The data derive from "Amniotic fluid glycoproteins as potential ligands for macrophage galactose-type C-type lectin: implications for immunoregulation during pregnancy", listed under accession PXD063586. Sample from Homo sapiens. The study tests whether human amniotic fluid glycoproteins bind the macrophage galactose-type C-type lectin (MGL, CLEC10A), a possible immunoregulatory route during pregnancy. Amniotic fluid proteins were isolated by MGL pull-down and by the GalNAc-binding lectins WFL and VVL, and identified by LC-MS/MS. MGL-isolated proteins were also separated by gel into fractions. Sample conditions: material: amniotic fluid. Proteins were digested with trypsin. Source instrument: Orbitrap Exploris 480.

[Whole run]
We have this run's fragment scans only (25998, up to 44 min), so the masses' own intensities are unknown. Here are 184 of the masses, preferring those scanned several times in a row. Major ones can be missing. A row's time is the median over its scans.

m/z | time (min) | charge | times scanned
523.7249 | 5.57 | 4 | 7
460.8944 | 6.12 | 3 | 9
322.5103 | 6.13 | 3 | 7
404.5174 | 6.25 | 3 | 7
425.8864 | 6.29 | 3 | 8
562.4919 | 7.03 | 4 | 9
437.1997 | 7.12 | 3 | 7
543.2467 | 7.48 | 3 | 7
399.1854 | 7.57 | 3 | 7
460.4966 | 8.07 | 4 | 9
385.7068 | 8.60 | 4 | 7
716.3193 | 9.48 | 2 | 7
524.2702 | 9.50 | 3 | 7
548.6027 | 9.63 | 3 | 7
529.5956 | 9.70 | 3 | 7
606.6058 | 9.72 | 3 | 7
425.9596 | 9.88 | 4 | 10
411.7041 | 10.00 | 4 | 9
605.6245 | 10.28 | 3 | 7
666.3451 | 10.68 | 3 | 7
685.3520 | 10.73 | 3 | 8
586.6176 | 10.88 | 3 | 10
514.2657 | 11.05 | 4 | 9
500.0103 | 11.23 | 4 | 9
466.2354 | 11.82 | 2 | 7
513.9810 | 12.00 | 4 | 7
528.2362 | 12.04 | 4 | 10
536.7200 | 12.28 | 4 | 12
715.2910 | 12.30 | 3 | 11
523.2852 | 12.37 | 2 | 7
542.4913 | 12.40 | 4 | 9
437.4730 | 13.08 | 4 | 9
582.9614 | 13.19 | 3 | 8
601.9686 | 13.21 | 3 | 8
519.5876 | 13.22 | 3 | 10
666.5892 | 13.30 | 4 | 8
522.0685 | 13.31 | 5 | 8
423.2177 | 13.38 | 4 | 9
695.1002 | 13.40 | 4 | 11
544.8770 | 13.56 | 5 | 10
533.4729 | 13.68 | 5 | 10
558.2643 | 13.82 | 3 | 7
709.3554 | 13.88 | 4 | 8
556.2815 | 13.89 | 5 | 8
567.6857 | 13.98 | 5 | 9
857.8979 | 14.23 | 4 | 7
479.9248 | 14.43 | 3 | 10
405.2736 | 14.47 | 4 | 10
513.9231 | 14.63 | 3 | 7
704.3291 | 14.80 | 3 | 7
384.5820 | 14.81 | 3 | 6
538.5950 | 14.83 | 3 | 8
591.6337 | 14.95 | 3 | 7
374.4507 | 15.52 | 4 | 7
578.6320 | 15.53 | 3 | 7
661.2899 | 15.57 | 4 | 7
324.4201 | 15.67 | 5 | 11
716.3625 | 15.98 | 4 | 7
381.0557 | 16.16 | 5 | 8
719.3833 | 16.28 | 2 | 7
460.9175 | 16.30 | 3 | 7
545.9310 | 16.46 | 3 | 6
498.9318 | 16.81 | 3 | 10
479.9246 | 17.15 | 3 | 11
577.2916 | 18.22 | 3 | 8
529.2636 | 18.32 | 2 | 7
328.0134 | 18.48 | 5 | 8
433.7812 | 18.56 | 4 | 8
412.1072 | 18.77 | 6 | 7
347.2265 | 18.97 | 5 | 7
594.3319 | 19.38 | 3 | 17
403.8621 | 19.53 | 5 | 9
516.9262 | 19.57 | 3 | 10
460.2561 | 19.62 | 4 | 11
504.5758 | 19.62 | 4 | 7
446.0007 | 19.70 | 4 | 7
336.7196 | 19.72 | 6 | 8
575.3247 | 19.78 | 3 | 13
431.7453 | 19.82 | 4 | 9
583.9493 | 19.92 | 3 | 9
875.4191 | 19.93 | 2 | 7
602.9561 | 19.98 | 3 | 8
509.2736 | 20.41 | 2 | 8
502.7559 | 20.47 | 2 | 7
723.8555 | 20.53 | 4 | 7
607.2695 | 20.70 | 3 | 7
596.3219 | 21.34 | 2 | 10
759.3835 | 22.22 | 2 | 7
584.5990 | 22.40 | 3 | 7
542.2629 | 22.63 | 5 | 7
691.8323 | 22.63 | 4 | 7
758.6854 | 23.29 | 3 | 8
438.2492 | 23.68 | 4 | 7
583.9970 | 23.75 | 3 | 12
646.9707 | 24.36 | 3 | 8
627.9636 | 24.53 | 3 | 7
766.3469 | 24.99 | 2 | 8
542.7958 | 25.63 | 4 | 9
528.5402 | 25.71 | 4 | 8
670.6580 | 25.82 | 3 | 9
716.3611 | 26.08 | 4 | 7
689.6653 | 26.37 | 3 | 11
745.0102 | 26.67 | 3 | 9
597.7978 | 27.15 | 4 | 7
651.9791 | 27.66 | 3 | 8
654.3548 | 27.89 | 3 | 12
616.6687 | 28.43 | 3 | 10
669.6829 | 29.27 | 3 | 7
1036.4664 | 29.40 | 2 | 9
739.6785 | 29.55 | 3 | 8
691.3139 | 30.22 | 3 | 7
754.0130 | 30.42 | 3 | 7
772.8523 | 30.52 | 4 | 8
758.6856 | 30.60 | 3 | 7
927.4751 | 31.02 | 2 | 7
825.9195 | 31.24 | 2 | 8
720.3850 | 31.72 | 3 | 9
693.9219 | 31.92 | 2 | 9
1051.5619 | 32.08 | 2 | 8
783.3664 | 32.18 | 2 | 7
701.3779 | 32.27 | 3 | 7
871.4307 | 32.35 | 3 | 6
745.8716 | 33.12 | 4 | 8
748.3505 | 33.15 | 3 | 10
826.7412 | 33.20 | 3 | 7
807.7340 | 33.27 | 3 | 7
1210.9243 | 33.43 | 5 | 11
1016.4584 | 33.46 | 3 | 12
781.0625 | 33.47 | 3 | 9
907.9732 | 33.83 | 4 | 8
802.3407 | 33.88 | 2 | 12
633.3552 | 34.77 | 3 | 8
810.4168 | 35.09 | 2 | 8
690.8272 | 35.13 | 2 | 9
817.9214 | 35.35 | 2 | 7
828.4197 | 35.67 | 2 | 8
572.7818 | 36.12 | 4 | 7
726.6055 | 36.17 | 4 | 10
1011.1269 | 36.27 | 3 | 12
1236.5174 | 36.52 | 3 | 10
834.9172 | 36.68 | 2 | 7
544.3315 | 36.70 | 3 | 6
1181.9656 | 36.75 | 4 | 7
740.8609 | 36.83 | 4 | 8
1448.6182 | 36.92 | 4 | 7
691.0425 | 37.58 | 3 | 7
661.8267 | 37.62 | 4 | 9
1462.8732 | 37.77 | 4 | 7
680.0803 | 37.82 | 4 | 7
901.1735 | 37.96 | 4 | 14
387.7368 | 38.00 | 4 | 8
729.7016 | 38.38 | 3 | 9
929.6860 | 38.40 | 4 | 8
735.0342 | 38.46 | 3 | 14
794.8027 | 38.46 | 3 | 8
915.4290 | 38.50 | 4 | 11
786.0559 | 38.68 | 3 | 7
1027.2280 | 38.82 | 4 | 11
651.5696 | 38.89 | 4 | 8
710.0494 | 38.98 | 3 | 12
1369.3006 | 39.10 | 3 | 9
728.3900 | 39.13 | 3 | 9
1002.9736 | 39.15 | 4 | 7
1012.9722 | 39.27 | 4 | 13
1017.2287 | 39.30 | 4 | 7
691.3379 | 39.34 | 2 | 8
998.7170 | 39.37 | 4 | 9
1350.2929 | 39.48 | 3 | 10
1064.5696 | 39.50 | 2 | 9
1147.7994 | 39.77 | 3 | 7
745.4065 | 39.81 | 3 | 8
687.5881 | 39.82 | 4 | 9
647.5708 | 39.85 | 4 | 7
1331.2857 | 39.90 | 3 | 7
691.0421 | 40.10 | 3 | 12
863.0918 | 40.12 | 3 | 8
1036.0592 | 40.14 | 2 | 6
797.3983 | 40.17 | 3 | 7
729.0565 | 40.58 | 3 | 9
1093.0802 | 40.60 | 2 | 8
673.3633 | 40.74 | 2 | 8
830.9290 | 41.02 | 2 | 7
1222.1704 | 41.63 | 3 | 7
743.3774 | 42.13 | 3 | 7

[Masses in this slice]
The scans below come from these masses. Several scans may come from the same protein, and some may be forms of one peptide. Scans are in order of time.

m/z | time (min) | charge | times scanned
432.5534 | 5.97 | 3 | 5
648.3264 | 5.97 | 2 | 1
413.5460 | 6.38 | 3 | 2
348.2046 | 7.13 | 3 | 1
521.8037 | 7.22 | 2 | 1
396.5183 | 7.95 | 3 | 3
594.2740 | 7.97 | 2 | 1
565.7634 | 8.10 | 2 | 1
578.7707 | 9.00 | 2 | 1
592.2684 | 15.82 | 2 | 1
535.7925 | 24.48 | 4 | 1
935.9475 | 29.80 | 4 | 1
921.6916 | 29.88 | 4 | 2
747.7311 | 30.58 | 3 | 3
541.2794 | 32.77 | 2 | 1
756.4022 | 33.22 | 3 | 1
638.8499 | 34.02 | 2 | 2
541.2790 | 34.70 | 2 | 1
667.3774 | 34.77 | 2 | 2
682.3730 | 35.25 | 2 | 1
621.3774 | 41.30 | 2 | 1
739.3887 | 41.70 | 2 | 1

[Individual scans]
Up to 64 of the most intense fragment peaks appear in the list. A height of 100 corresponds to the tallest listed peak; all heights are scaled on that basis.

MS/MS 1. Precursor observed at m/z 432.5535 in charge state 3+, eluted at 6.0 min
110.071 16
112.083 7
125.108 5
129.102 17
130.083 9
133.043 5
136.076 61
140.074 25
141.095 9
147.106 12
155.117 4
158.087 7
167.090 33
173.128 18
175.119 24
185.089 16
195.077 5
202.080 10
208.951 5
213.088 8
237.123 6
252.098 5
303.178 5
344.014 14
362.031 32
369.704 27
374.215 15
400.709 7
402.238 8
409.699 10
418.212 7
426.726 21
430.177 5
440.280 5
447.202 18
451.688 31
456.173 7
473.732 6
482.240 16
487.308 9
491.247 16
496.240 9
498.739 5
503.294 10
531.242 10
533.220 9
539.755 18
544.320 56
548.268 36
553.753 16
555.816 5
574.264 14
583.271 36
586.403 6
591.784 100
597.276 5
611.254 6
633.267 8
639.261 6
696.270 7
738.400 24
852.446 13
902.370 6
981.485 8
Candidate peptides:
- LSNENH(+57.02)GIAQR (fair, 75%)
Source protein: Inter-alpha-trypsin inhibitor heavy chain H2 (ITIH2, P19823), if the peptide is right
Fragment matches: 110.071 (immonium H), 173.128 (a(2)), 175.119 (y(1)), 202.080 (SN internal), 303.178 (y(2)), 369.704 (y(6)^2+), 374.215 (y(3)), 418.212 (y(7)-NH3^2+), 426.726 (y(7)^2+), 482.240 (y(8)-H2O^2+), 491.247 (y(8)^2+), 539.755 (y(9)-NH3^2+), 544.320 (y(5)), 548.268 (y(9)^2+), 583.271 (y(10)-NH3^2+), 591.784 (y(10)^2+), 738.400 (y(6)), 852.446 (y(7)), 981.485 (y(8))

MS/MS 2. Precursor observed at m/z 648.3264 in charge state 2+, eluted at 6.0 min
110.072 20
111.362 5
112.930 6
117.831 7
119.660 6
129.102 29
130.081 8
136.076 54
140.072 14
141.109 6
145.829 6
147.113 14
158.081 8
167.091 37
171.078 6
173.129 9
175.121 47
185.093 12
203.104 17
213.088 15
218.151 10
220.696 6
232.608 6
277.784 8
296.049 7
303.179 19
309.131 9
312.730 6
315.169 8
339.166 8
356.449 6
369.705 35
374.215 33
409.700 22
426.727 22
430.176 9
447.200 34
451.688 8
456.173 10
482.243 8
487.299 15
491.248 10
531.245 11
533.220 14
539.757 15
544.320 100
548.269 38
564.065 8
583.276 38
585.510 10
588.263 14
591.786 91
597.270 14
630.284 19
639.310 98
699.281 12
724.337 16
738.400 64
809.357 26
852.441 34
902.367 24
Candidate peptides:
- LSNENH(+57.02)GIAQR (good, 90%)
Source protein: Inter-alpha-trypsin inhibitor heavy chain H2 (ITIH2, P19823)
Fragment matches: 110.072 (immonium H), 173.129 (a(2)), 175.121 (y(1)), 303.179 (y(2)), 309.131 (NH(+57.02) internal), 315.169 (b(3)), 369.705 (y(6)^2+), 374.215 (y(3)), 426.727 (y(7)^2+), 482.243 (y(8)-H2O^2+), 487.299 (y(4)), 491.248 (y(8)^2+), 539.757 (y(9)-NH3^2+), 544.320 (y(5)), 548.269 (y(9)^2+), 583.276 (y(10)-NH3^2+), 591.786 (y(10)^2+), 738.400 (y(6)), 809.357 (b(7)), 852.441 (y(7))

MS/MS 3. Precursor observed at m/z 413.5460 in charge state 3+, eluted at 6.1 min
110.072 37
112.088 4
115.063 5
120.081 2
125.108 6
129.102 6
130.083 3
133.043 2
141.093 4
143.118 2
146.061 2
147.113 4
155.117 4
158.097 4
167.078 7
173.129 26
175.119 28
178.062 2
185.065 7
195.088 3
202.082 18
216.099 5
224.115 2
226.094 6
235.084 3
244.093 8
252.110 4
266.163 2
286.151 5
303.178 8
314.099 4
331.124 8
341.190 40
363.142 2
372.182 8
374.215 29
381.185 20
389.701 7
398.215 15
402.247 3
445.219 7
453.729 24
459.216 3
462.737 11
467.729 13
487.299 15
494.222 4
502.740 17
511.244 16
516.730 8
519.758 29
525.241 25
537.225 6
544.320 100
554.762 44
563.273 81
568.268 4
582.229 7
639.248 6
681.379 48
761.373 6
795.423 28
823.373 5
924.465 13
Relative to scan 2, this peptide measures about 57.02 Da lighter. The peaks in common include that scan's y(1), y(2), y(3), y(4) and y(5). Moved by the same mass, divided by the ion's charge: scan 2's y(6) to 681.379, y(6)^2+ to 341.190, y(7) to 795.423, y(7)^2+ to 398.215, y(8)^2+ to 462.737.
Candidate peptides:
- LSNENHGIAQR (firm, 99%)
Source protein: Inter-alpha-trypsin inhibitor heavy chain H2 (ITIH2, P19823)
Fragment matches: 110.072 (immonium H), 112.088 (immonium R-NH3), 173.129 (a(2)), 175.119 (y(1)), 195.088 (HG internal), 202.082 (SN internal), 216.099 (NE-CO internal), 224.115 (NH-CO internal), 244.093 (NE internal), 252.110 (NH internal), 286.151 (y(2)-NH3), 303.178 (y(2)), 331.124 (SNE internal), 341.190 (y(6)^2+), 374.215 (y(3)), 389.701 (y(7)-NH3^2+), 398.215 (y(7)^2+), 453.729 (y(8)-H2O^2+), 462.737 (y(8)^2+), 487.299 (y(4)), 511.244 (y(9)-NH3^2+), 519.758 (y(9)^2+), 544.320 (y(5)), 554.762 (y(10)-NH3^2+), 563.273 (y(10)^2+), 681.379 (y(6)), 795.423 (y(7)), 924.465 (y(8))

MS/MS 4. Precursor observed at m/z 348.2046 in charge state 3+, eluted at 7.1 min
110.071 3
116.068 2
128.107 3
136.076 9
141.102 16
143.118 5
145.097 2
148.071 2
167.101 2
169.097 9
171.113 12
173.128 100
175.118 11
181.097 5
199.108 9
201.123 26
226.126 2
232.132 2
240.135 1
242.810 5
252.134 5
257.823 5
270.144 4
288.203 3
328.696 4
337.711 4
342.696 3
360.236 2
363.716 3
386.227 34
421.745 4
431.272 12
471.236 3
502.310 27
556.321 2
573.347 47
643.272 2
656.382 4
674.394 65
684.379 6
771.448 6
Candidate peptides:
- SLAPTAAAK(+57.02)R (good, 90%)
Source protein: Inter-alpha-trypsin inhibitor heavy chain H2 (ITIH2, P19823)
Fragment matches: 141.102 (AP-CO internal), 169.097 (AP internal), 171.113 (PT-CO internal), 173.128 (a(2)), 175.118 (y(1)), 181.097 (PT-H2O internal), 199.108 (PT internal), 201.123 (b(2)), 252.134 (APT-H2O internal), 257.823 (y(7)^3+), 270.144 (APT internal), 328.696 (y(6)-H2O^2+), 360.236 (y(2)), 386.227 (y(7)^2+), 421.745 (y(8)^2+), 431.272 (y(3)), 502.310 (y(4)), 556.321 (y(5)-NH3), 573.347 (y(5)), 656.382 (y(6)-H2O), 674.394 (y(6)), 771.448 (y(7))

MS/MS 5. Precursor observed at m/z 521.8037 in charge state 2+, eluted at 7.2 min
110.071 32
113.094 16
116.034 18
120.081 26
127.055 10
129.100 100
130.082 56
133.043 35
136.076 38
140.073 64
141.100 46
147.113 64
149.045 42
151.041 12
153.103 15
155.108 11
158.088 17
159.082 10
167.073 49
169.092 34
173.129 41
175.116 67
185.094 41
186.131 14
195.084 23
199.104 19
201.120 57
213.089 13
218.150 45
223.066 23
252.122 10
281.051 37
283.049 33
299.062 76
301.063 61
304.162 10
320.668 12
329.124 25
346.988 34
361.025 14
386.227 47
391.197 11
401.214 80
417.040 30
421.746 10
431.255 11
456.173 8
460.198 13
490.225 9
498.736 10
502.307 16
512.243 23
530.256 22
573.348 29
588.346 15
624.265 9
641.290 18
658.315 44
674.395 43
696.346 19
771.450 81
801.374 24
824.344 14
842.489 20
The same neutral mass as scan 4, at another charge and at about the same time. Recurring here: that scan's b(2), y(1), y(4), y(5), y(6), y(7), y(7)^2+ and y(8)^2+.
Candidate peptides:
- SLAPTAAAK(+57.02)R (fair, 70%)
Source protein: Inter-alpha-trypsin inhibitor heavy chain H2 (ITIH2, P19823), if the peptide is right
Fragment matches: 173.129 (a(2)), 175.116 (y(1)), 201.120 (b(2)), 386.227 (y(7)^2+), 421.746 (y(8)^2+), 502.307 (y(4)), 573.348 (y(5)), 674.395 (y(6)), 771.450 (y(7)), 842.489 (y(8))

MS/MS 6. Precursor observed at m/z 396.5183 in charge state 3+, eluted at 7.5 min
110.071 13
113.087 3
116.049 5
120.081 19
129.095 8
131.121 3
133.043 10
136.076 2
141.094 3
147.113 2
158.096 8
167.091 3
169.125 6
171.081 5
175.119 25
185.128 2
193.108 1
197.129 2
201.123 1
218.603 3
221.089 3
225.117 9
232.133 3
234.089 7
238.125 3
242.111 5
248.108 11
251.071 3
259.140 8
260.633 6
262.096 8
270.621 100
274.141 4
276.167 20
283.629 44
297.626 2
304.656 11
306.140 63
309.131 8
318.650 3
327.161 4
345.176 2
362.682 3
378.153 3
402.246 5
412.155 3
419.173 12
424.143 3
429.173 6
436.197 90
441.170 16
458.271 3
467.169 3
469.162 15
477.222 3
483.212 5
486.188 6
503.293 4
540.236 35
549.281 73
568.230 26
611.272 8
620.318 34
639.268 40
Candidate peptides:
- GGH(+57.02)C(+57.02)VALC(+57.02)TR (tentative, 45%)
- (+57.02)-GGHC(+57.02)VALC(+57.02)TR (speculative, 25%)
Source protein: Bone marrow proteoglycan (PRG2, P13727), if the peptide is right
Fragment matches, taking the likeliest candidate: 110.071 (immonium H), 133.043 (immonium C(cam)), 175.119 (y(1)), 185.128 (AL internal), 218.603 (y(3)^2+), 259.140 (y(2)-NH3), 276.167 (y(2)), 309.131 (b(3)), 419.173 (y(3)-NH3), 436.197 (y(3)), 441.170 (a(4)), 469.162 (b(4)), 540.236 (a(5)), 549.281 (y(4)), 568.230 (b(5)), 611.272 (a(6)), 620.318 (y(5)), 639.268 (b(6))

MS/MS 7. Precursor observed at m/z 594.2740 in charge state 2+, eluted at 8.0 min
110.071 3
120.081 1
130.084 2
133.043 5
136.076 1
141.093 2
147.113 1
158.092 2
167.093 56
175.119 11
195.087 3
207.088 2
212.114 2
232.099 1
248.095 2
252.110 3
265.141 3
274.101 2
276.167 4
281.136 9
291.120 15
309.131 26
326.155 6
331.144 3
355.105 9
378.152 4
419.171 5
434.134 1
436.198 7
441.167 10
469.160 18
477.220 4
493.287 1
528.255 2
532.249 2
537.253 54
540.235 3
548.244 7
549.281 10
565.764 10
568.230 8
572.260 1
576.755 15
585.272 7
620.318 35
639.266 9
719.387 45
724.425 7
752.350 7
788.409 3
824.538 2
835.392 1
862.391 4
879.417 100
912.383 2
Candidate peptides:
- GGH(+57.02)C(+57.02)VALC(+57.02)TR (fair, 75%)
Source protein: Bone marrow proteoglycan (PRG2, P13727), if the peptide is right
Fragment matches: 110.071 (immonium H), 133.043 (immonium C(cam)), 158.092 (y(1)-NH3), 175.119 (y(1)), 252.110 (GH(+57.02) internal), 276.167 (y(2)), 281.136 (a(3)), 291.120 (b(3)-H2O), 309.131 (b(3)), 331.144 (C(+57.02)VA internal), 419.171 (y(3)-NH3), 436.198 (y(3)), 441.167 (a(4)), 469.160 (b(4)), 532.249 (y(4)-NH3), 537.253 (y(8)^2+), 540.235 (a(5)), 549.281 (y(4)), 565.764 (y(9)^2+), 568.230 (b(5)), 585.272 (precursor-H2O^2+), 620.318 (y(5)), 639.266 (b(6)), 719.387 (y(6)), 752.350 (b(7)), 862.391 (y(7)-NH3), 879.417 (y(7)), 912.383 (b(8))

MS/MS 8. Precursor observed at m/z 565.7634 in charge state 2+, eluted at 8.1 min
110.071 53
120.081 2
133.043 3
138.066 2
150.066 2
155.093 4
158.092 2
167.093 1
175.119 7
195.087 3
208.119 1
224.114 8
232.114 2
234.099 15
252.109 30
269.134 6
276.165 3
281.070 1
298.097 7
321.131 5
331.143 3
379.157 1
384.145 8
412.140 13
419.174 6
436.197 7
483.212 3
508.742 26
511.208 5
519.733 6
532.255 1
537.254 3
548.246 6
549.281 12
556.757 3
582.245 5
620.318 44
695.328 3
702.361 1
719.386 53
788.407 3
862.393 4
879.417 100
Candidate peptides:
- GGHC(+57.02)VALC(+57.02)TR (firm, 99%)
Source protein: Bone marrow proteoglycan (PRG2, P13727)
Fragment matches: 110.071 (immonium H), 133.043 (immonium C(cam)), 158.092 (y(1)-NH3), 167.093 (GH-CO internal), 175.119 (y(1)), 195.087 (GH internal), 224.114 (a(3)), 234.099 (b(3)-H2O), 252.109 (b(3)), 276.165 (y(2)), 298.097 (HC(+57.02) internal), 331.143 (C(+57.02)VA internal), 384.145 (a(4)), 412.140 (b(4)), 419.174 (y(3)-NH3), 436.197 (y(3)), 483.212 (a(5)), 508.742 (y(8)^2+), 511.208 (b(5)), 532.255 (y(4)-NH3), 537.254 (y(9)^2+), 549.281 (y(4)), 556.757 (precursor-H2O^2+), 582.245 (b(6)), 620.318 (y(5)), 695.328 (b(7)), 702.361 (y(6)-NH3), 719.386 (y(6)), 862.393 (y(7)-NH3), 879.417 (y(7))

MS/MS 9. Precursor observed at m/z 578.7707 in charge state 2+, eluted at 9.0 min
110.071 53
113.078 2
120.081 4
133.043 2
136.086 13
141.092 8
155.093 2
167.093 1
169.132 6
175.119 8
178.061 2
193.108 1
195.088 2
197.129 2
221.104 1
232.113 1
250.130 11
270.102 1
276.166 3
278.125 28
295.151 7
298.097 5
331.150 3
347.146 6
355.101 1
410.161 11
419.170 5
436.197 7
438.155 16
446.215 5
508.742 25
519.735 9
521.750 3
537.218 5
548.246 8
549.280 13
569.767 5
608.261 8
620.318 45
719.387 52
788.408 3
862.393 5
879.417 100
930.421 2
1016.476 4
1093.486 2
Compared with scan 8, the neutral mass is about 26.01 Da heavier. The peaks in common include that scan's y(1), y(2), y(3), y(4), y(5), y(6), y(7) and y(8)^2+. Shifted by that mass: that scan's b(3) to 278.125, b(4) to 438.155, b(5) to 537.218, b(6) to 608.261.
Candidate peptides:
- (+26.02)-GGHC(+57.02)VALC(+57.02)TR (good, 90%)
Source protein: Bone marrow proteoglycan (PRG2, P13727)
Fragment matches: 110.071 (immonium H), 133.043 (immonium C(cam)), 167.093 (GH-CO internal), 175.119 (y(1)), 195.088 (GH internal), 250.130 (a(3)), 270.102 (HC(+57.02)-CO internal), 276.166 (y(2)), 278.125 (b(3)), 298.097 (HC(+57.02) internal), 410.161 (a(4)), 419.170 (y(3)-NH3), 436.197 (y(3)), 438.155 (b(4)), 508.742 (y(8)^2+), 537.218 (b(5)), 549.280 (y(4)), 569.767 (precursor-H2O^2+), 608.261 (b(6)), 620.318 (y(5)), 719.387 (y(6)), 862.393 (y(7)-NH3), 879.417 (y(7)), 1016.476 (y(8))

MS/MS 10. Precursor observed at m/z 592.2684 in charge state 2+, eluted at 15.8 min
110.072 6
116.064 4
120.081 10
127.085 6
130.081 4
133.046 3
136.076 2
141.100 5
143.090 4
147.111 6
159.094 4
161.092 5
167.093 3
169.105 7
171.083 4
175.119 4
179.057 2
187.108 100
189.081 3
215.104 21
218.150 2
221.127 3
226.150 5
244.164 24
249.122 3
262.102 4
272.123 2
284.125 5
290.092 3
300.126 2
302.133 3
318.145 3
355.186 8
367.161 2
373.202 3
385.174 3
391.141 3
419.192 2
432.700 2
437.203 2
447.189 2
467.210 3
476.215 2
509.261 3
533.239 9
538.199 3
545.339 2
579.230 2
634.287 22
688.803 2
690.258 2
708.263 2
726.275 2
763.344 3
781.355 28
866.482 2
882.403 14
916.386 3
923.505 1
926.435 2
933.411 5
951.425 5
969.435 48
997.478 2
Candidate peptides:
- DVSTFTC(+57.02)EPK (firm, 99%)
Source protein: Pregnancy-specific beta-1-glycoprotein 7 (PSG7, Q13046)
Fragment matches: 120.081 (immonium F), 147.111 (y(1)), 187.108 (a(2)), 215.104 (b(2)), 221.127 (TF-CO internal), 244.164 (y(2)), 249.122 (TF internal), 284.125 (b(3)-H2O), 302.133 (b(3)), 373.202 (y(3)), 385.174 (b(4)-H2O), 432.700 (y(7)-H2O^2+), 437.203 (STFT internal), 476.215 (y(8)-H2O^2+), 533.239 (y(4)), 538.199 (FTC(+57.02)E internal), 634.287 (y(5)), 763.344 (y(6)-H2O), 781.355 (y(6)), 882.403 (y(7)), 951.425 (y(8)-H2O), 969.435 (y(8))

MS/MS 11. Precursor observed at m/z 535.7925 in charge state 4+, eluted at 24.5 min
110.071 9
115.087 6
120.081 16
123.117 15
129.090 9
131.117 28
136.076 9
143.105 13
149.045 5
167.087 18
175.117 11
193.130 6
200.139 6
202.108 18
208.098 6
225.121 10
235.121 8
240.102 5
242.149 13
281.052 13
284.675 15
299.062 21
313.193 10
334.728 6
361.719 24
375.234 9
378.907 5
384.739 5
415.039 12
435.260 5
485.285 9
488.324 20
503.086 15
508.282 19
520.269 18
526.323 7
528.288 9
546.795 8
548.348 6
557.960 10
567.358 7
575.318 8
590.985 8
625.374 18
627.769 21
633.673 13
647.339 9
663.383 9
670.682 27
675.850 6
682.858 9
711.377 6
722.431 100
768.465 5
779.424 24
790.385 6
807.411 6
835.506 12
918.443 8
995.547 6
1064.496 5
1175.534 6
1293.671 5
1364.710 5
Candidate peptides:
- LQQVLH(+57.02)AGSGPC(+57.02)LPHLLSR (fair, 70%)
Source protein: Alpha-2-antiplasmin (SERPINF2, P08697), if the peptide is right
Fragment matches: 110.071 (immonium H), 175.117 (y(1)), 225.121 (b(2)-NH3), 235.121 (PH internal), 242.149 (b(2)), 313.193 (y(5)^2+), 361.719 (y(6)^2+), 375.234 (y(3)), 488.324 (y(4)), 520.269 (y(14)^3+), 546.795 (y(9)^2+), 557.960 (y(15)^3+), 575.318 (y(10)^2+), 590.985 (y(16)^3+), 625.374 (y(5)), 633.673 (y(17)^3+), 647.339 (y(12)^2+), 682.858 (y(13)^2+), 722.431 (y(6)), 835.506 (y(7)), 995.547 (y(8)), 1293.671 (y(12)), 1364.710 (y(13))

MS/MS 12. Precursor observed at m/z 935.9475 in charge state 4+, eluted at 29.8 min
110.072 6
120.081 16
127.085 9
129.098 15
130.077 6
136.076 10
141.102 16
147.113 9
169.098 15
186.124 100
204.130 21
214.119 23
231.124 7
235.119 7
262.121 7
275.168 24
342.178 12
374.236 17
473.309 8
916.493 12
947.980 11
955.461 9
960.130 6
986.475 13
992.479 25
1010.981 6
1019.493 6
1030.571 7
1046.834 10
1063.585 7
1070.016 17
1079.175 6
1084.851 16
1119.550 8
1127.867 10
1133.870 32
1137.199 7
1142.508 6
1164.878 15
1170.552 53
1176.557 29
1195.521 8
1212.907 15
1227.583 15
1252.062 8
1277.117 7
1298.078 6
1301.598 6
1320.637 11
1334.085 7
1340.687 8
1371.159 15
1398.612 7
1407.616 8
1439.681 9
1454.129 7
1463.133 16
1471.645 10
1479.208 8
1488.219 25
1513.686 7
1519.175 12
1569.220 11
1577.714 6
Candidate peptides:
- NVQFNYPHTSVTDVTQNNFH(+57.02)NYFGGSEIVVAGK (fair, 70%)
Source protein: Inter-alpha-trypsin inhibitor heavy chain H2 (ITIH2, P19823), if the peptide is right
Fragment matches: 110.072 (immonium H), 120.081 (immonium F), 136.076 (immonium Y), 147.113 (y(1)), 186.124 (a(2)), 214.119 (b(2)), 235.119 (PH internal), 275.168 (y(3)), 342.178 (b(3)), 374.236 (y(4)), 473.309 (y(5)), 955.461 (y(17)^2+), 960.130 (y(26)^3+), 992.479 (y(27)^3+), 1010.981 (y(18)-NH3^2+), 1019.493 (y(18)^2+), 1046.834 (y(28)^3+), 1063.585 (y(11)), 1070.016 (y(19)^2+), 1084.851 (y(29)^3+), 1119.550 (y(20)^2+), 1133.870 (y(30)^3+), 1176.557 (y(31)^3+), 1227.583 (y(22)^2+), 1277.117 (y(23)^2+), 1320.637 (y(24)^2+), 1340.687 (y(13)), 1371.159 (y(25)^2+), 1439.681 (y(26)^2+), 1479.208 (y(27)-H2O^2+), 1488.219 (y(27)^2+), 1513.686 (b(26)^2+)

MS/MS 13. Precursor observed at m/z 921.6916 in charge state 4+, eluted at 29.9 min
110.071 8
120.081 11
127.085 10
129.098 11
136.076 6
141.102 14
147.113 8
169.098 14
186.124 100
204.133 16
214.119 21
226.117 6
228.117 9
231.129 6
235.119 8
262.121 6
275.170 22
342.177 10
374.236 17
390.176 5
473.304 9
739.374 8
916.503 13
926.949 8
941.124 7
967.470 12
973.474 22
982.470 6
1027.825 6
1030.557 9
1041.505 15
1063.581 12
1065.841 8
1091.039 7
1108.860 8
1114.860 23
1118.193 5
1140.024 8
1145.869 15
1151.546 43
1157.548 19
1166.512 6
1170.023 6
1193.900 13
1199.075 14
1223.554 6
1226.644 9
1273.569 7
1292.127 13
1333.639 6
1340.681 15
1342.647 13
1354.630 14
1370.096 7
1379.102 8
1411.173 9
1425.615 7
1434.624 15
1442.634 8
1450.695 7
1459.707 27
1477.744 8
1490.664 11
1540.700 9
Candidate peptides:
- NVQFNYPHTSVTDVTQNNFHNYFGGSEIVVAGK (firm, 99%)
Source protein: Inter-alpha-trypsin inhibitor heavy chain H2 (ITIH2, P19823)
Fragment matches: 110.071 (immonium H), 120.081 (immonium F), 136.076 (immonium Y), 147.113 (y(1)), 186.124 (a(2)), 204.133 (y(2)), 214.119 (b(2)), 235.119 (PH internal), 262.121 (FN internal), 275.170 (y(3)), 342.177 (b(3)), 374.236 (y(4)), 390.176 (QFN internal), 473.304 (y(5)), 739.374 (y(14)^2+), 916.503 (y(10)), 926.949 (y(17)^2+), 941.124 (y(26)^3+), 1027.825 (y(28)^3+), 1041.505 (y(19)^2+), 1063.581 (y(11)), 1065.841 (y(29)^3+), 1091.039 (y(20)^2+), 1114.860 (y(30)^3+), 1140.024 (y(21)-NH3^2+), 1157.548 (y(31)^3+), 1199.075 (y(22)^2+), 1226.644 (y(12)), 1292.127 (y(24)^2+), 1333.639 (y(25)-H2O^2+), 1340.681 (y(13)), 1342.647 (y(25)^2+), 1411.173 (y(26)^2+), 1450.695 (y(27)-H2O^2+), 1459.707 (y(27)^2+), 1477.744 (y(14))

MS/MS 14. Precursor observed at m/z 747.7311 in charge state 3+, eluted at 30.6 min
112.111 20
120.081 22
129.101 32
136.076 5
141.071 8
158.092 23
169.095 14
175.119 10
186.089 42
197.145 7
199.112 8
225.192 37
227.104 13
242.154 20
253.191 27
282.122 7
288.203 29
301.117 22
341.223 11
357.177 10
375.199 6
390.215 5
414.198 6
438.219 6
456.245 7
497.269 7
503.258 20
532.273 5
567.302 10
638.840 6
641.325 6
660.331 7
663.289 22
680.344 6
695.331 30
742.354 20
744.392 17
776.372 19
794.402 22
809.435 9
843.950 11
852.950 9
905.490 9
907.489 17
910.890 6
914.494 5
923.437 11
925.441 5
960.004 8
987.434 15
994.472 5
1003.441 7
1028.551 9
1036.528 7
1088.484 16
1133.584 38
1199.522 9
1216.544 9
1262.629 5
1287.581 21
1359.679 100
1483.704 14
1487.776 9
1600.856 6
Candidate peptides:
- NADLQVLKPEPELVYEDLR (firm, 99%)
Source protein: Polymeric immunoglobulin receptor (PIGR, P01833)
Fragment matches: 136.076 (immonium Y), 158.092 (a(2)), 175.119 (y(1)), 186.089 (b(2)), 227.104 (PE internal), 288.203 (y(2)), 301.117 (b(3)), 357.177 (DLQ internal), 414.198 (b(4)), 456.245 (DLQV internal), 532.273 (y(4)), 641.325 (b(6)), 680.344 (y(11)^2+), 695.331 (y(5)), 744.392 (y(12)^2+), 794.402 (y(6)), 905.490 (y(15)-H2O^2+), 907.489 (y(7)), 914.494 (y(15)^2+), 1028.551 (y(17)^2+), 1036.528 (y(8)), 1133.584 (y(9)), 1262.629 (y(10)), 1359.679 (y(11)), 1487.776 (y(12)), 1600.856 (y(13))

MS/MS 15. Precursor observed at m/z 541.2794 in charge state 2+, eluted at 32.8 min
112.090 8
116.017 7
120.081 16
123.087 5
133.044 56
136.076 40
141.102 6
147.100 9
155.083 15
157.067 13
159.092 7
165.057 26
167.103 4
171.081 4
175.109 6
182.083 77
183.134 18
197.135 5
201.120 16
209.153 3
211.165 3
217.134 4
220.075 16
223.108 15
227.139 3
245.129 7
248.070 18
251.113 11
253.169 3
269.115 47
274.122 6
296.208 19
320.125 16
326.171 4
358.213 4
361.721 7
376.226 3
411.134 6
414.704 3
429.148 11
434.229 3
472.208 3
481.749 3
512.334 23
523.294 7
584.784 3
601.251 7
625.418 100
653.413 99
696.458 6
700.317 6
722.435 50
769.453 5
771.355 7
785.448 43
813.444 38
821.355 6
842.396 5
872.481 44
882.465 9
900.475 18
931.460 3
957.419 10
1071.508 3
Candidate peptides:
- (+26.02)-RLPFIC(+57.02)SY (fair, 80%)
Source protein: Bone marrow proteoglycan (PRG2, P13727), if the peptide is right
Fragment matches: 120.081 (immonium F), 133.044 (immonium C(cam)), 136.076 (immonium Y), 182.083 (y(1)), 269.115 (y(2)), 296.208 (b(2)), 358.213 (LPF internal), 411.134 (y(3)-H2O), 429.148 (y(3)), 625.418 (a(5)), 653.413 (b(5)), 785.448 (a(6)), 813.444 (b(6)), 872.481 (a(7)), 882.465 (b(7)-H2O), 900.475 (b(7))

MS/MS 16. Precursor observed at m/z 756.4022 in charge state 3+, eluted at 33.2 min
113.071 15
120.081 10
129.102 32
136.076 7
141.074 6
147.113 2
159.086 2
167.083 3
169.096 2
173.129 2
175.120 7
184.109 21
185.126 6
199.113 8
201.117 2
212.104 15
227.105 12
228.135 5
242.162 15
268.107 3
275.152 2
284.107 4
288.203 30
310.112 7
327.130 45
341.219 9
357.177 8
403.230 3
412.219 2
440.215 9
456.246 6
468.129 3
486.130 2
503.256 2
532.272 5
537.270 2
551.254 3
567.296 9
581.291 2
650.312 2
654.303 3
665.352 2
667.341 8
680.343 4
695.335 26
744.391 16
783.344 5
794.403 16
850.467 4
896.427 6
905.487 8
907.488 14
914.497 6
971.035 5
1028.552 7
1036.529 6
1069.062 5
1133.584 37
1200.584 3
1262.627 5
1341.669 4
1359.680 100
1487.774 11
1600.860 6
Compared with scan 14, the neutral mass is about 26.01 Da heavier. Shared peaks include that scan's y(10), y(11), y(11)^2+, y(12), y(12)^2+, y(13), y(15)^2+ and y(17)^2+. Moved by the same mass: that scan's b(2) to 212.104, b(3) to 327.130, b(4) to 440.215, b(6) to 667.341.
Candidate peptides:
- (+26.02)-NADLQVLKPEPELVYEDLR (good, 85%)
Source protein: Polymeric immunoglobulin receptor (PIGR, P01833)
Fragment matches: 113.071 (a(1)), 136.076 (immonium Y), 175.120 (y(1)), 184.109 (a(2)), 212.104 (b(2)), 227.105 (PE internal), 228.135 (QV internal), 288.203 (y(2)), 327.130 (b(3)), 341.219 (LQV internal), 357.177 (DLQ internal), 403.230 (y(3)), 412.219 (a(4)), 440.215 (b(4)), 456.246 (DLQV internal), 532.272 (y(4)), 567.296 (y(9)^2+), 650.312 (b(6)-NH3), 665.352 (PEPELV internal), 667.341 (b(6)), 680.343 (y(11)^2+), 695.335 (y(5)), 744.391 (y(12)^2+), 794.403 (y(6)), 850.467 (y(14)^2+), 905.487 (y(15)-H2O^2+), 907.488 (y(7)), 914.497 (y(15)^2+), 971.035 (y(16)^2+), 1028.552 (y(17)^2+), 1036.529 (y(8)), 1133.584 (y(9)), 1262.627 (y(10)), 1341.669 (y(11)-H2O), 1359.680 (y(11)), 1487.774 (y(12)), 1600.860 (y(13))

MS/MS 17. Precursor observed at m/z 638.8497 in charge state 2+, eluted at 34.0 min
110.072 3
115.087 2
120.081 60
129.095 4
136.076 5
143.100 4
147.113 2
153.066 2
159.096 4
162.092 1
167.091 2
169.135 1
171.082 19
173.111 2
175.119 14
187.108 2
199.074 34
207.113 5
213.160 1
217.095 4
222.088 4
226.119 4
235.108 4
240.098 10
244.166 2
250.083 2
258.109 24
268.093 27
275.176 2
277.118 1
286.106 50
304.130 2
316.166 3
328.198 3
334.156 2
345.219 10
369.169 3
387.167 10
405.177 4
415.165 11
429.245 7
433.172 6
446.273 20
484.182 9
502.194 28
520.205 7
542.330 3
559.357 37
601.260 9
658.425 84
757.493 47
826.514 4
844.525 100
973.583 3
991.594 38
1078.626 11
Candidate peptides:
- (+26.02)-DGSFSVVITGLR (good, 85%)
Source protein: Polymeric immunoglobulin receptor (PIGR, P01833)
Fragment matches: 120.081 (immonium F), 175.119 (y(1)), 187.108 (SV internal), 199.074 (b(2)), 207.113 (SF-CO internal), 213.160 (VI internal), 235.108 (SF internal), 258.109 (a(3)), 268.093 (b(3)-H2O), 286.106 (b(3)), 328.198 (y(3)-NH3), 405.177 (a(4)), 415.165 (b(4)-H2O), 429.245 (y(4)-NH3), 433.172 (b(4)), 446.273 (y(4)), 502.194 (b(5)-H2O), 520.205 (b(5)), 542.330 (y(5)-NH3), 559.357 (y(5)), 601.260 (b(6)-H2O), 658.425 (y(6)), 757.493 (y(7)), 826.514 (y(8)-H2O), 844.525 (y(8)), 973.583 (y(9)-H2O), 991.594 (y(9)), 1078.626 (y(10))

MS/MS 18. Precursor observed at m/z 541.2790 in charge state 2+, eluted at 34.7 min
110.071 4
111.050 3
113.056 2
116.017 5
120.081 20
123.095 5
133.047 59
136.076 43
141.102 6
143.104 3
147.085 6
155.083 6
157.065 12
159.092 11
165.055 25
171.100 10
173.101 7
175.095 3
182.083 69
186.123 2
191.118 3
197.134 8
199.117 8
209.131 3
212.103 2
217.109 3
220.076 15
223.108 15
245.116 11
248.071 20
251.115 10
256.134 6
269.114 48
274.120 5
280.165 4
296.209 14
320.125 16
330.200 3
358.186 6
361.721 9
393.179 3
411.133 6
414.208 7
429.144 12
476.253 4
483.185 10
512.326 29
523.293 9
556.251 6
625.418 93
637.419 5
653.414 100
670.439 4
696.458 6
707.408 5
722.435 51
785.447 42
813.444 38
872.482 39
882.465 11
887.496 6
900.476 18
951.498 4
Candidate peptides:
- (+26.02)-RLPFIC(+57.02)SY (fair, 75%)
Source protein: Bone marrow proteoglycan (PRG2, P13727), if the peptide is right
Fragment matches: 120.081 (immonium F), 136.076 (immonium Y), 182.083 (y(1)), 269.114 (y(2)), 296.209 (b(2)), 411.133 (y(3)-H2O), 429.144 (y(3)), 625.418 (a(5)), 653.414 (b(5)), 785.447 (a(6)), 813.444 (b(6)), 872.482 (a(7)), 882.465 (b(7)-H2O), 900.476 (b(7))

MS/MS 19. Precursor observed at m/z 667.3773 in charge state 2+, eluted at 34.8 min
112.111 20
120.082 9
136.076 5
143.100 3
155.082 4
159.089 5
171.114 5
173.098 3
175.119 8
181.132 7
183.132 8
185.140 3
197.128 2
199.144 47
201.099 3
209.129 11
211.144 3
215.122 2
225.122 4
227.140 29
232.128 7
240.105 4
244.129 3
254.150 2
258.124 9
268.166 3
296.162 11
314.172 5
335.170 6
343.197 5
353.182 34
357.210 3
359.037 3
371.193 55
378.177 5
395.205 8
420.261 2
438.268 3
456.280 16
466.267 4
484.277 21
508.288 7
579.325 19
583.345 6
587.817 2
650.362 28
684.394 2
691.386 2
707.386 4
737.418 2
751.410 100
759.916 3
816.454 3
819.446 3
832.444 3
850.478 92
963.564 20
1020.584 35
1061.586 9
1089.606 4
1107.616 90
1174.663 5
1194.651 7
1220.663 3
Candidate peptides:
- (+26.02)-LSSGLVTAALYGR (good, 85%)
Source protein: Biotinidase (BTD, P43251)
Fragment matches: 112.111 (a(1)), 136.076 (immonium Y), 171.114 (GL internal), 175.119 (y(1)), 199.144 (a(2)), 209.129 (b(2)-H2O), 227.140 (b(2)), 244.129 (TAA internal), 296.162 (b(3)-H2O), 314.172 (b(3)), 343.197 (a(4)), 353.182 (b(4)-H2O), 371.193 (b(4)), 378.177 (y(3)-NH3), 395.205 (y(3)), 456.280 (a(5)), 466.267 (b(5)-H2O), 484.277 (b(5)), 508.288 (y(4)), 579.325 (y(5)), 583.345 (b(6)), 650.362 (y(6)), 684.394 (b(7)), 737.418 (b(8)-H2O), 751.410 (y(7)), 850.478 (y(8)), 963.564 (y(9)), 1020.584 (y(10)), 1089.606 (y(11)-H2O), 1107.616 (y(11)), 1194.651 (y(12))

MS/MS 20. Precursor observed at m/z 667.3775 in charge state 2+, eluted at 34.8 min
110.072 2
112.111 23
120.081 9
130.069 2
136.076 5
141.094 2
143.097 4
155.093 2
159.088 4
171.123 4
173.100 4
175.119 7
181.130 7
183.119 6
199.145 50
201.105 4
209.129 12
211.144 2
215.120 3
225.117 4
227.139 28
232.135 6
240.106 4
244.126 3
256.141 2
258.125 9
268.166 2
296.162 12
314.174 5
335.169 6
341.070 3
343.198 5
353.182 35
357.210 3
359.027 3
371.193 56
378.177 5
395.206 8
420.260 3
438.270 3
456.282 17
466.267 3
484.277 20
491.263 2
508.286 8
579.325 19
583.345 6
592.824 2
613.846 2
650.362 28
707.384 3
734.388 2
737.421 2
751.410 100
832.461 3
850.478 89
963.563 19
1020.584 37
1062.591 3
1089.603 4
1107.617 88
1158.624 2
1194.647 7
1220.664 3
The same precursor as scan 19 and at about the same time. Shared peaks include scan 19's y(5), y(6), y(7), y(8), y(9), y(10), y(11) and y(12).
Candidate peptides:
- (+26.02)-LSSGLVTAALYGR (good, 85%)
Source protein: Biotinidase (BTD, P43251)
Fragment matches: 112.111 (a(1)), 136.076 (immonium Y), 175.119 (y(1)), 199.145 (a(2)), 209.129 (b(2)-H2O), 227.139 (b(2)), 296.162 (b(3)-H2O), 314.174 (b(3)), 343.198 (a(4)), 353.182 (b(4)-H2O), 371.193 (b(4)), 378.177 (y(3)-NH3), 395.206 (y(3)), 456.282 (a(5)), 466.267 (b(5)-H2O), 484.277 (b(5)), 491.263 (y(4)-NH3), 508.286 (y(4)), 579.325 (y(5)), 583.345 (b(6)), 650.362 (y(6)), 734.388 (y(7)-NH3), 737.421 (b(8)-H2O), 751.410 (y(7)), 832.461 (y(8)-H2O), 850.478 (y(8)), 963.563 (y(9)), 1020.584 (y(10)), 1089.603 (y(11)-H2O), 1107.617 (y(11)), 1194.647 (y(12))

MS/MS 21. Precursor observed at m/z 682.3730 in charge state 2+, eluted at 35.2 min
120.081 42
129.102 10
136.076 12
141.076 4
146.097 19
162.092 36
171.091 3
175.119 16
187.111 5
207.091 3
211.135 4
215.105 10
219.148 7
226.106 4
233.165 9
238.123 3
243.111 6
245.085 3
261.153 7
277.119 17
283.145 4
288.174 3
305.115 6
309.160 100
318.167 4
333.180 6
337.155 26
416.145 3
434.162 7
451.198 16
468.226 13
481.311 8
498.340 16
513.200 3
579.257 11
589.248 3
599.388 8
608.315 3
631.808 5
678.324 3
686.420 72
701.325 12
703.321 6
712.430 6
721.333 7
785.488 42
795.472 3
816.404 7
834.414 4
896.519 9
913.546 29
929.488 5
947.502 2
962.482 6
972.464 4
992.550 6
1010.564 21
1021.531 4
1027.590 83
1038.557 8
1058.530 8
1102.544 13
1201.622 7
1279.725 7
Candidate peptides:
- (+26.02)-FYNQVSTPLLR (fair, 80%)
Source protein: Inter-alpha-trypsin inhibitor heavy chain H2 (ITIH2, P19823), if the peptide is right
Fragment matches: 120.081 (immonium F), 136.076 (immonium Y), 146.097 (a(1)), 175.119 (y(1)), 243.111 (NQ internal), 309.160 (a(2)), 337.155 (b(2)), 451.198 (b(3)), 481.311 (y(4)-NH3), 498.340 (y(4)), 579.257 (b(4)), 599.388 (y(5)), 678.324 (b(5)), 686.420 (y(6)), 785.488 (y(7)), 896.519 (y(8)-NH3), 913.546 (y(8)), 1010.564 (y(9)-NH3), 1027.590 (y(9)), 1058.530 (b(9)-H2O)

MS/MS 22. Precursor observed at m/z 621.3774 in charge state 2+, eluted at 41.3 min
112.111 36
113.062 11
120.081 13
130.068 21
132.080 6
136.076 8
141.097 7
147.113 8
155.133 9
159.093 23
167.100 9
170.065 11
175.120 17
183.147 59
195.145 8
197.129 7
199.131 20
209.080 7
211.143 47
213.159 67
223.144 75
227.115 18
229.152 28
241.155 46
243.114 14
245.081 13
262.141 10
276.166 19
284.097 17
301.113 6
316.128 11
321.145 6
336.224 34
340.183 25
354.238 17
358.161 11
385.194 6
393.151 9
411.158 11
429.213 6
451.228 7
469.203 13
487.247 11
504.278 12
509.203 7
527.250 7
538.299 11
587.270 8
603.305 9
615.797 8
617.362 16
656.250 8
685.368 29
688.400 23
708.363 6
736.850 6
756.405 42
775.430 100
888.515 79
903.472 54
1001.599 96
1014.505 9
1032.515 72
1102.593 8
Candidate peptides:
- (+26.02)-ITLLSALVETR (fair, 80%)
Source protein: Alpha-1-antichymotrypsin (SERPINA3, P01011), if the peptide is right
Fragment matches: 112.111 (a(1)), 175.120 (y(1)), 213.159 (a(2)), 223.144 (b(2)-H2O), 241.155 (b(2)), 276.166 (y(2)), 336.224 (b(3)-H2O), 354.238 (b(3)), 487.247 (y(4)-NH3), 504.278 (y(4)), 617.362 (y(5)), 688.400 (y(6)), 775.430 (y(7)), 888.515 (y(8)), 1001.599 (y(9))

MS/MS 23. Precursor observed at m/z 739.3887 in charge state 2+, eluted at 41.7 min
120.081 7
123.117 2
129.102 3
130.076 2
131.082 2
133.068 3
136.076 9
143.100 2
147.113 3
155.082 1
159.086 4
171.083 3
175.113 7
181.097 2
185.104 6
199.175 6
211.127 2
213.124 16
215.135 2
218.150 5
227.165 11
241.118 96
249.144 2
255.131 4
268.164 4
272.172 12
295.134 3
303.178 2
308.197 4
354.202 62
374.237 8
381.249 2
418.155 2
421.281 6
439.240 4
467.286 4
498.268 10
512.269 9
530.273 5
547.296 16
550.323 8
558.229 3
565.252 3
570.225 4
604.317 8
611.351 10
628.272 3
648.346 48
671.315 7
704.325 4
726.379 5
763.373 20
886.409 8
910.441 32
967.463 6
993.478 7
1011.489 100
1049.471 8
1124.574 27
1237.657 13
Candidate peptides:
- (+26.02)-VDLITFDTPFAGR (good, 85%)
Source protein: Biotinidase (BTD, P43251)
Fragment matches: 120.081 (immonium F), 213.124 (a(2)), 241.118 (b(2)), 303.178 (y(3)), 354.202 (b(3)), 467.286 (b(4)), 530.273 (y(5)-NH3), 547.296 (y(5)), 550.323 (b(5)-H2O), 648.346 (y(6)), 763.373 (y(7)), 910.441 (y(8)), 993.478 (y(9)-H2O), 1011.489 (y(9)), 1124.574 (y(10)), 1237.657 (y(11))

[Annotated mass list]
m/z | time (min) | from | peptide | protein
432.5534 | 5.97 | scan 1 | LSNENH(+57.02)GIAQR (uncertain) | ITIH2, if the peptide is right
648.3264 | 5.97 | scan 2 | LSNENH(+57.02)GIAQR | ITIH2
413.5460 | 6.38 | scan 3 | LSNENHGIAQR | ITIH2
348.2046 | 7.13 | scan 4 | SLAPTAAAK(+57.02)R | ITIH2
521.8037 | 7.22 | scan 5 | SLAPTAAAK(+57.02)R (uncertain) | ITIH2, if the peptide is right
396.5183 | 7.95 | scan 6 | GGH(+57.02)C(+57.02)VALC(+57.02)TR (only a guess) | PRG2, if the peptide is right
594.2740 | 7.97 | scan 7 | GGH(+57.02)C(+57.02)VALC(+57.02)TR (uncertain) | PRG2, if the peptide is right
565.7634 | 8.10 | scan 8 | GGHC(+57.02)VALC(+57.02)TR | PRG2
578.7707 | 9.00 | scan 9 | (+26.02)-GGHC(+57.02)VALC(+57.02)TR | PRG2
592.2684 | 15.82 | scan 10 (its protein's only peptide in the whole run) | DVSTFTC(+57.02)EPK | PSG7 (rests on one peptide)
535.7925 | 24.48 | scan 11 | LQQVLH(+57.02)AGSGPC(+57.02)LPHLLSR (uncertain) | SERPINF2, if the peptide is right
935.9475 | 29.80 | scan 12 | NVQFNYPHTSVTDVTQNNFH(+57.02)NYFGGSEIVVAGK (uncertain) | ITIH2, if the peptide is right
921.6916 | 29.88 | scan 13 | NVQFNYPHTSVTDVTQNNFHNYFGGSEIVVAGK | ITIH2
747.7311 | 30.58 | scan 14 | NADLQVLKPEPELVYEDLR | PIGR
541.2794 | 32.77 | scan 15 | (+26.02)-RLPFIC(+57.02)SY (uncertain) | PRG2, if the peptide is right
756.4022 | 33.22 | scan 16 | (+26.02)-NADLQVLKPEPELVYEDLR | PIGR
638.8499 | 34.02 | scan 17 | (+26.02)-DGSFSVVITGLR | PIGR
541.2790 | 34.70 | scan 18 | (+26.02)-RLPFIC(+57.02)SY (uncertain) | PRG2, if the peptide is right
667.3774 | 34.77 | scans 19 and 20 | (+26.02)-LSSGLVTAALYGR | BTD
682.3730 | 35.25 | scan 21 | (+26.02)-FYNQVSTPLLR (uncertain) | ITIH2, if the peptide is right
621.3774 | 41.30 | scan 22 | (+26.02)-ITLLSALVETR (uncertain) | SERPINA3, if the peptide is right
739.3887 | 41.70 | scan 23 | (+26.02)-VDLITFDTPFAGR | BTD

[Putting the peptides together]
- Scans 2, 3, 4 and 13: 3 peptides of Inter-alpha-trypsin inhibitor heavy chain H2 (ITIH2, P19823). These scans cover residues 465-475, 500-532 and 597-606 of its 946 residues. Scans 1, 5, 12 and 21 may belong here too.
- Scans 14, 16 and 17: 2 peptides of Polymeric immunoglobulin receptor (PIGR, P01833). These scans cover residues 232-250 and 305-316 of its 764 residues.
- Scans 19, 20 and 23: 2 peptides of Biotinidase (BTD, P43251). These scans cover residues 227-239 and 526-538 of its 543 residues.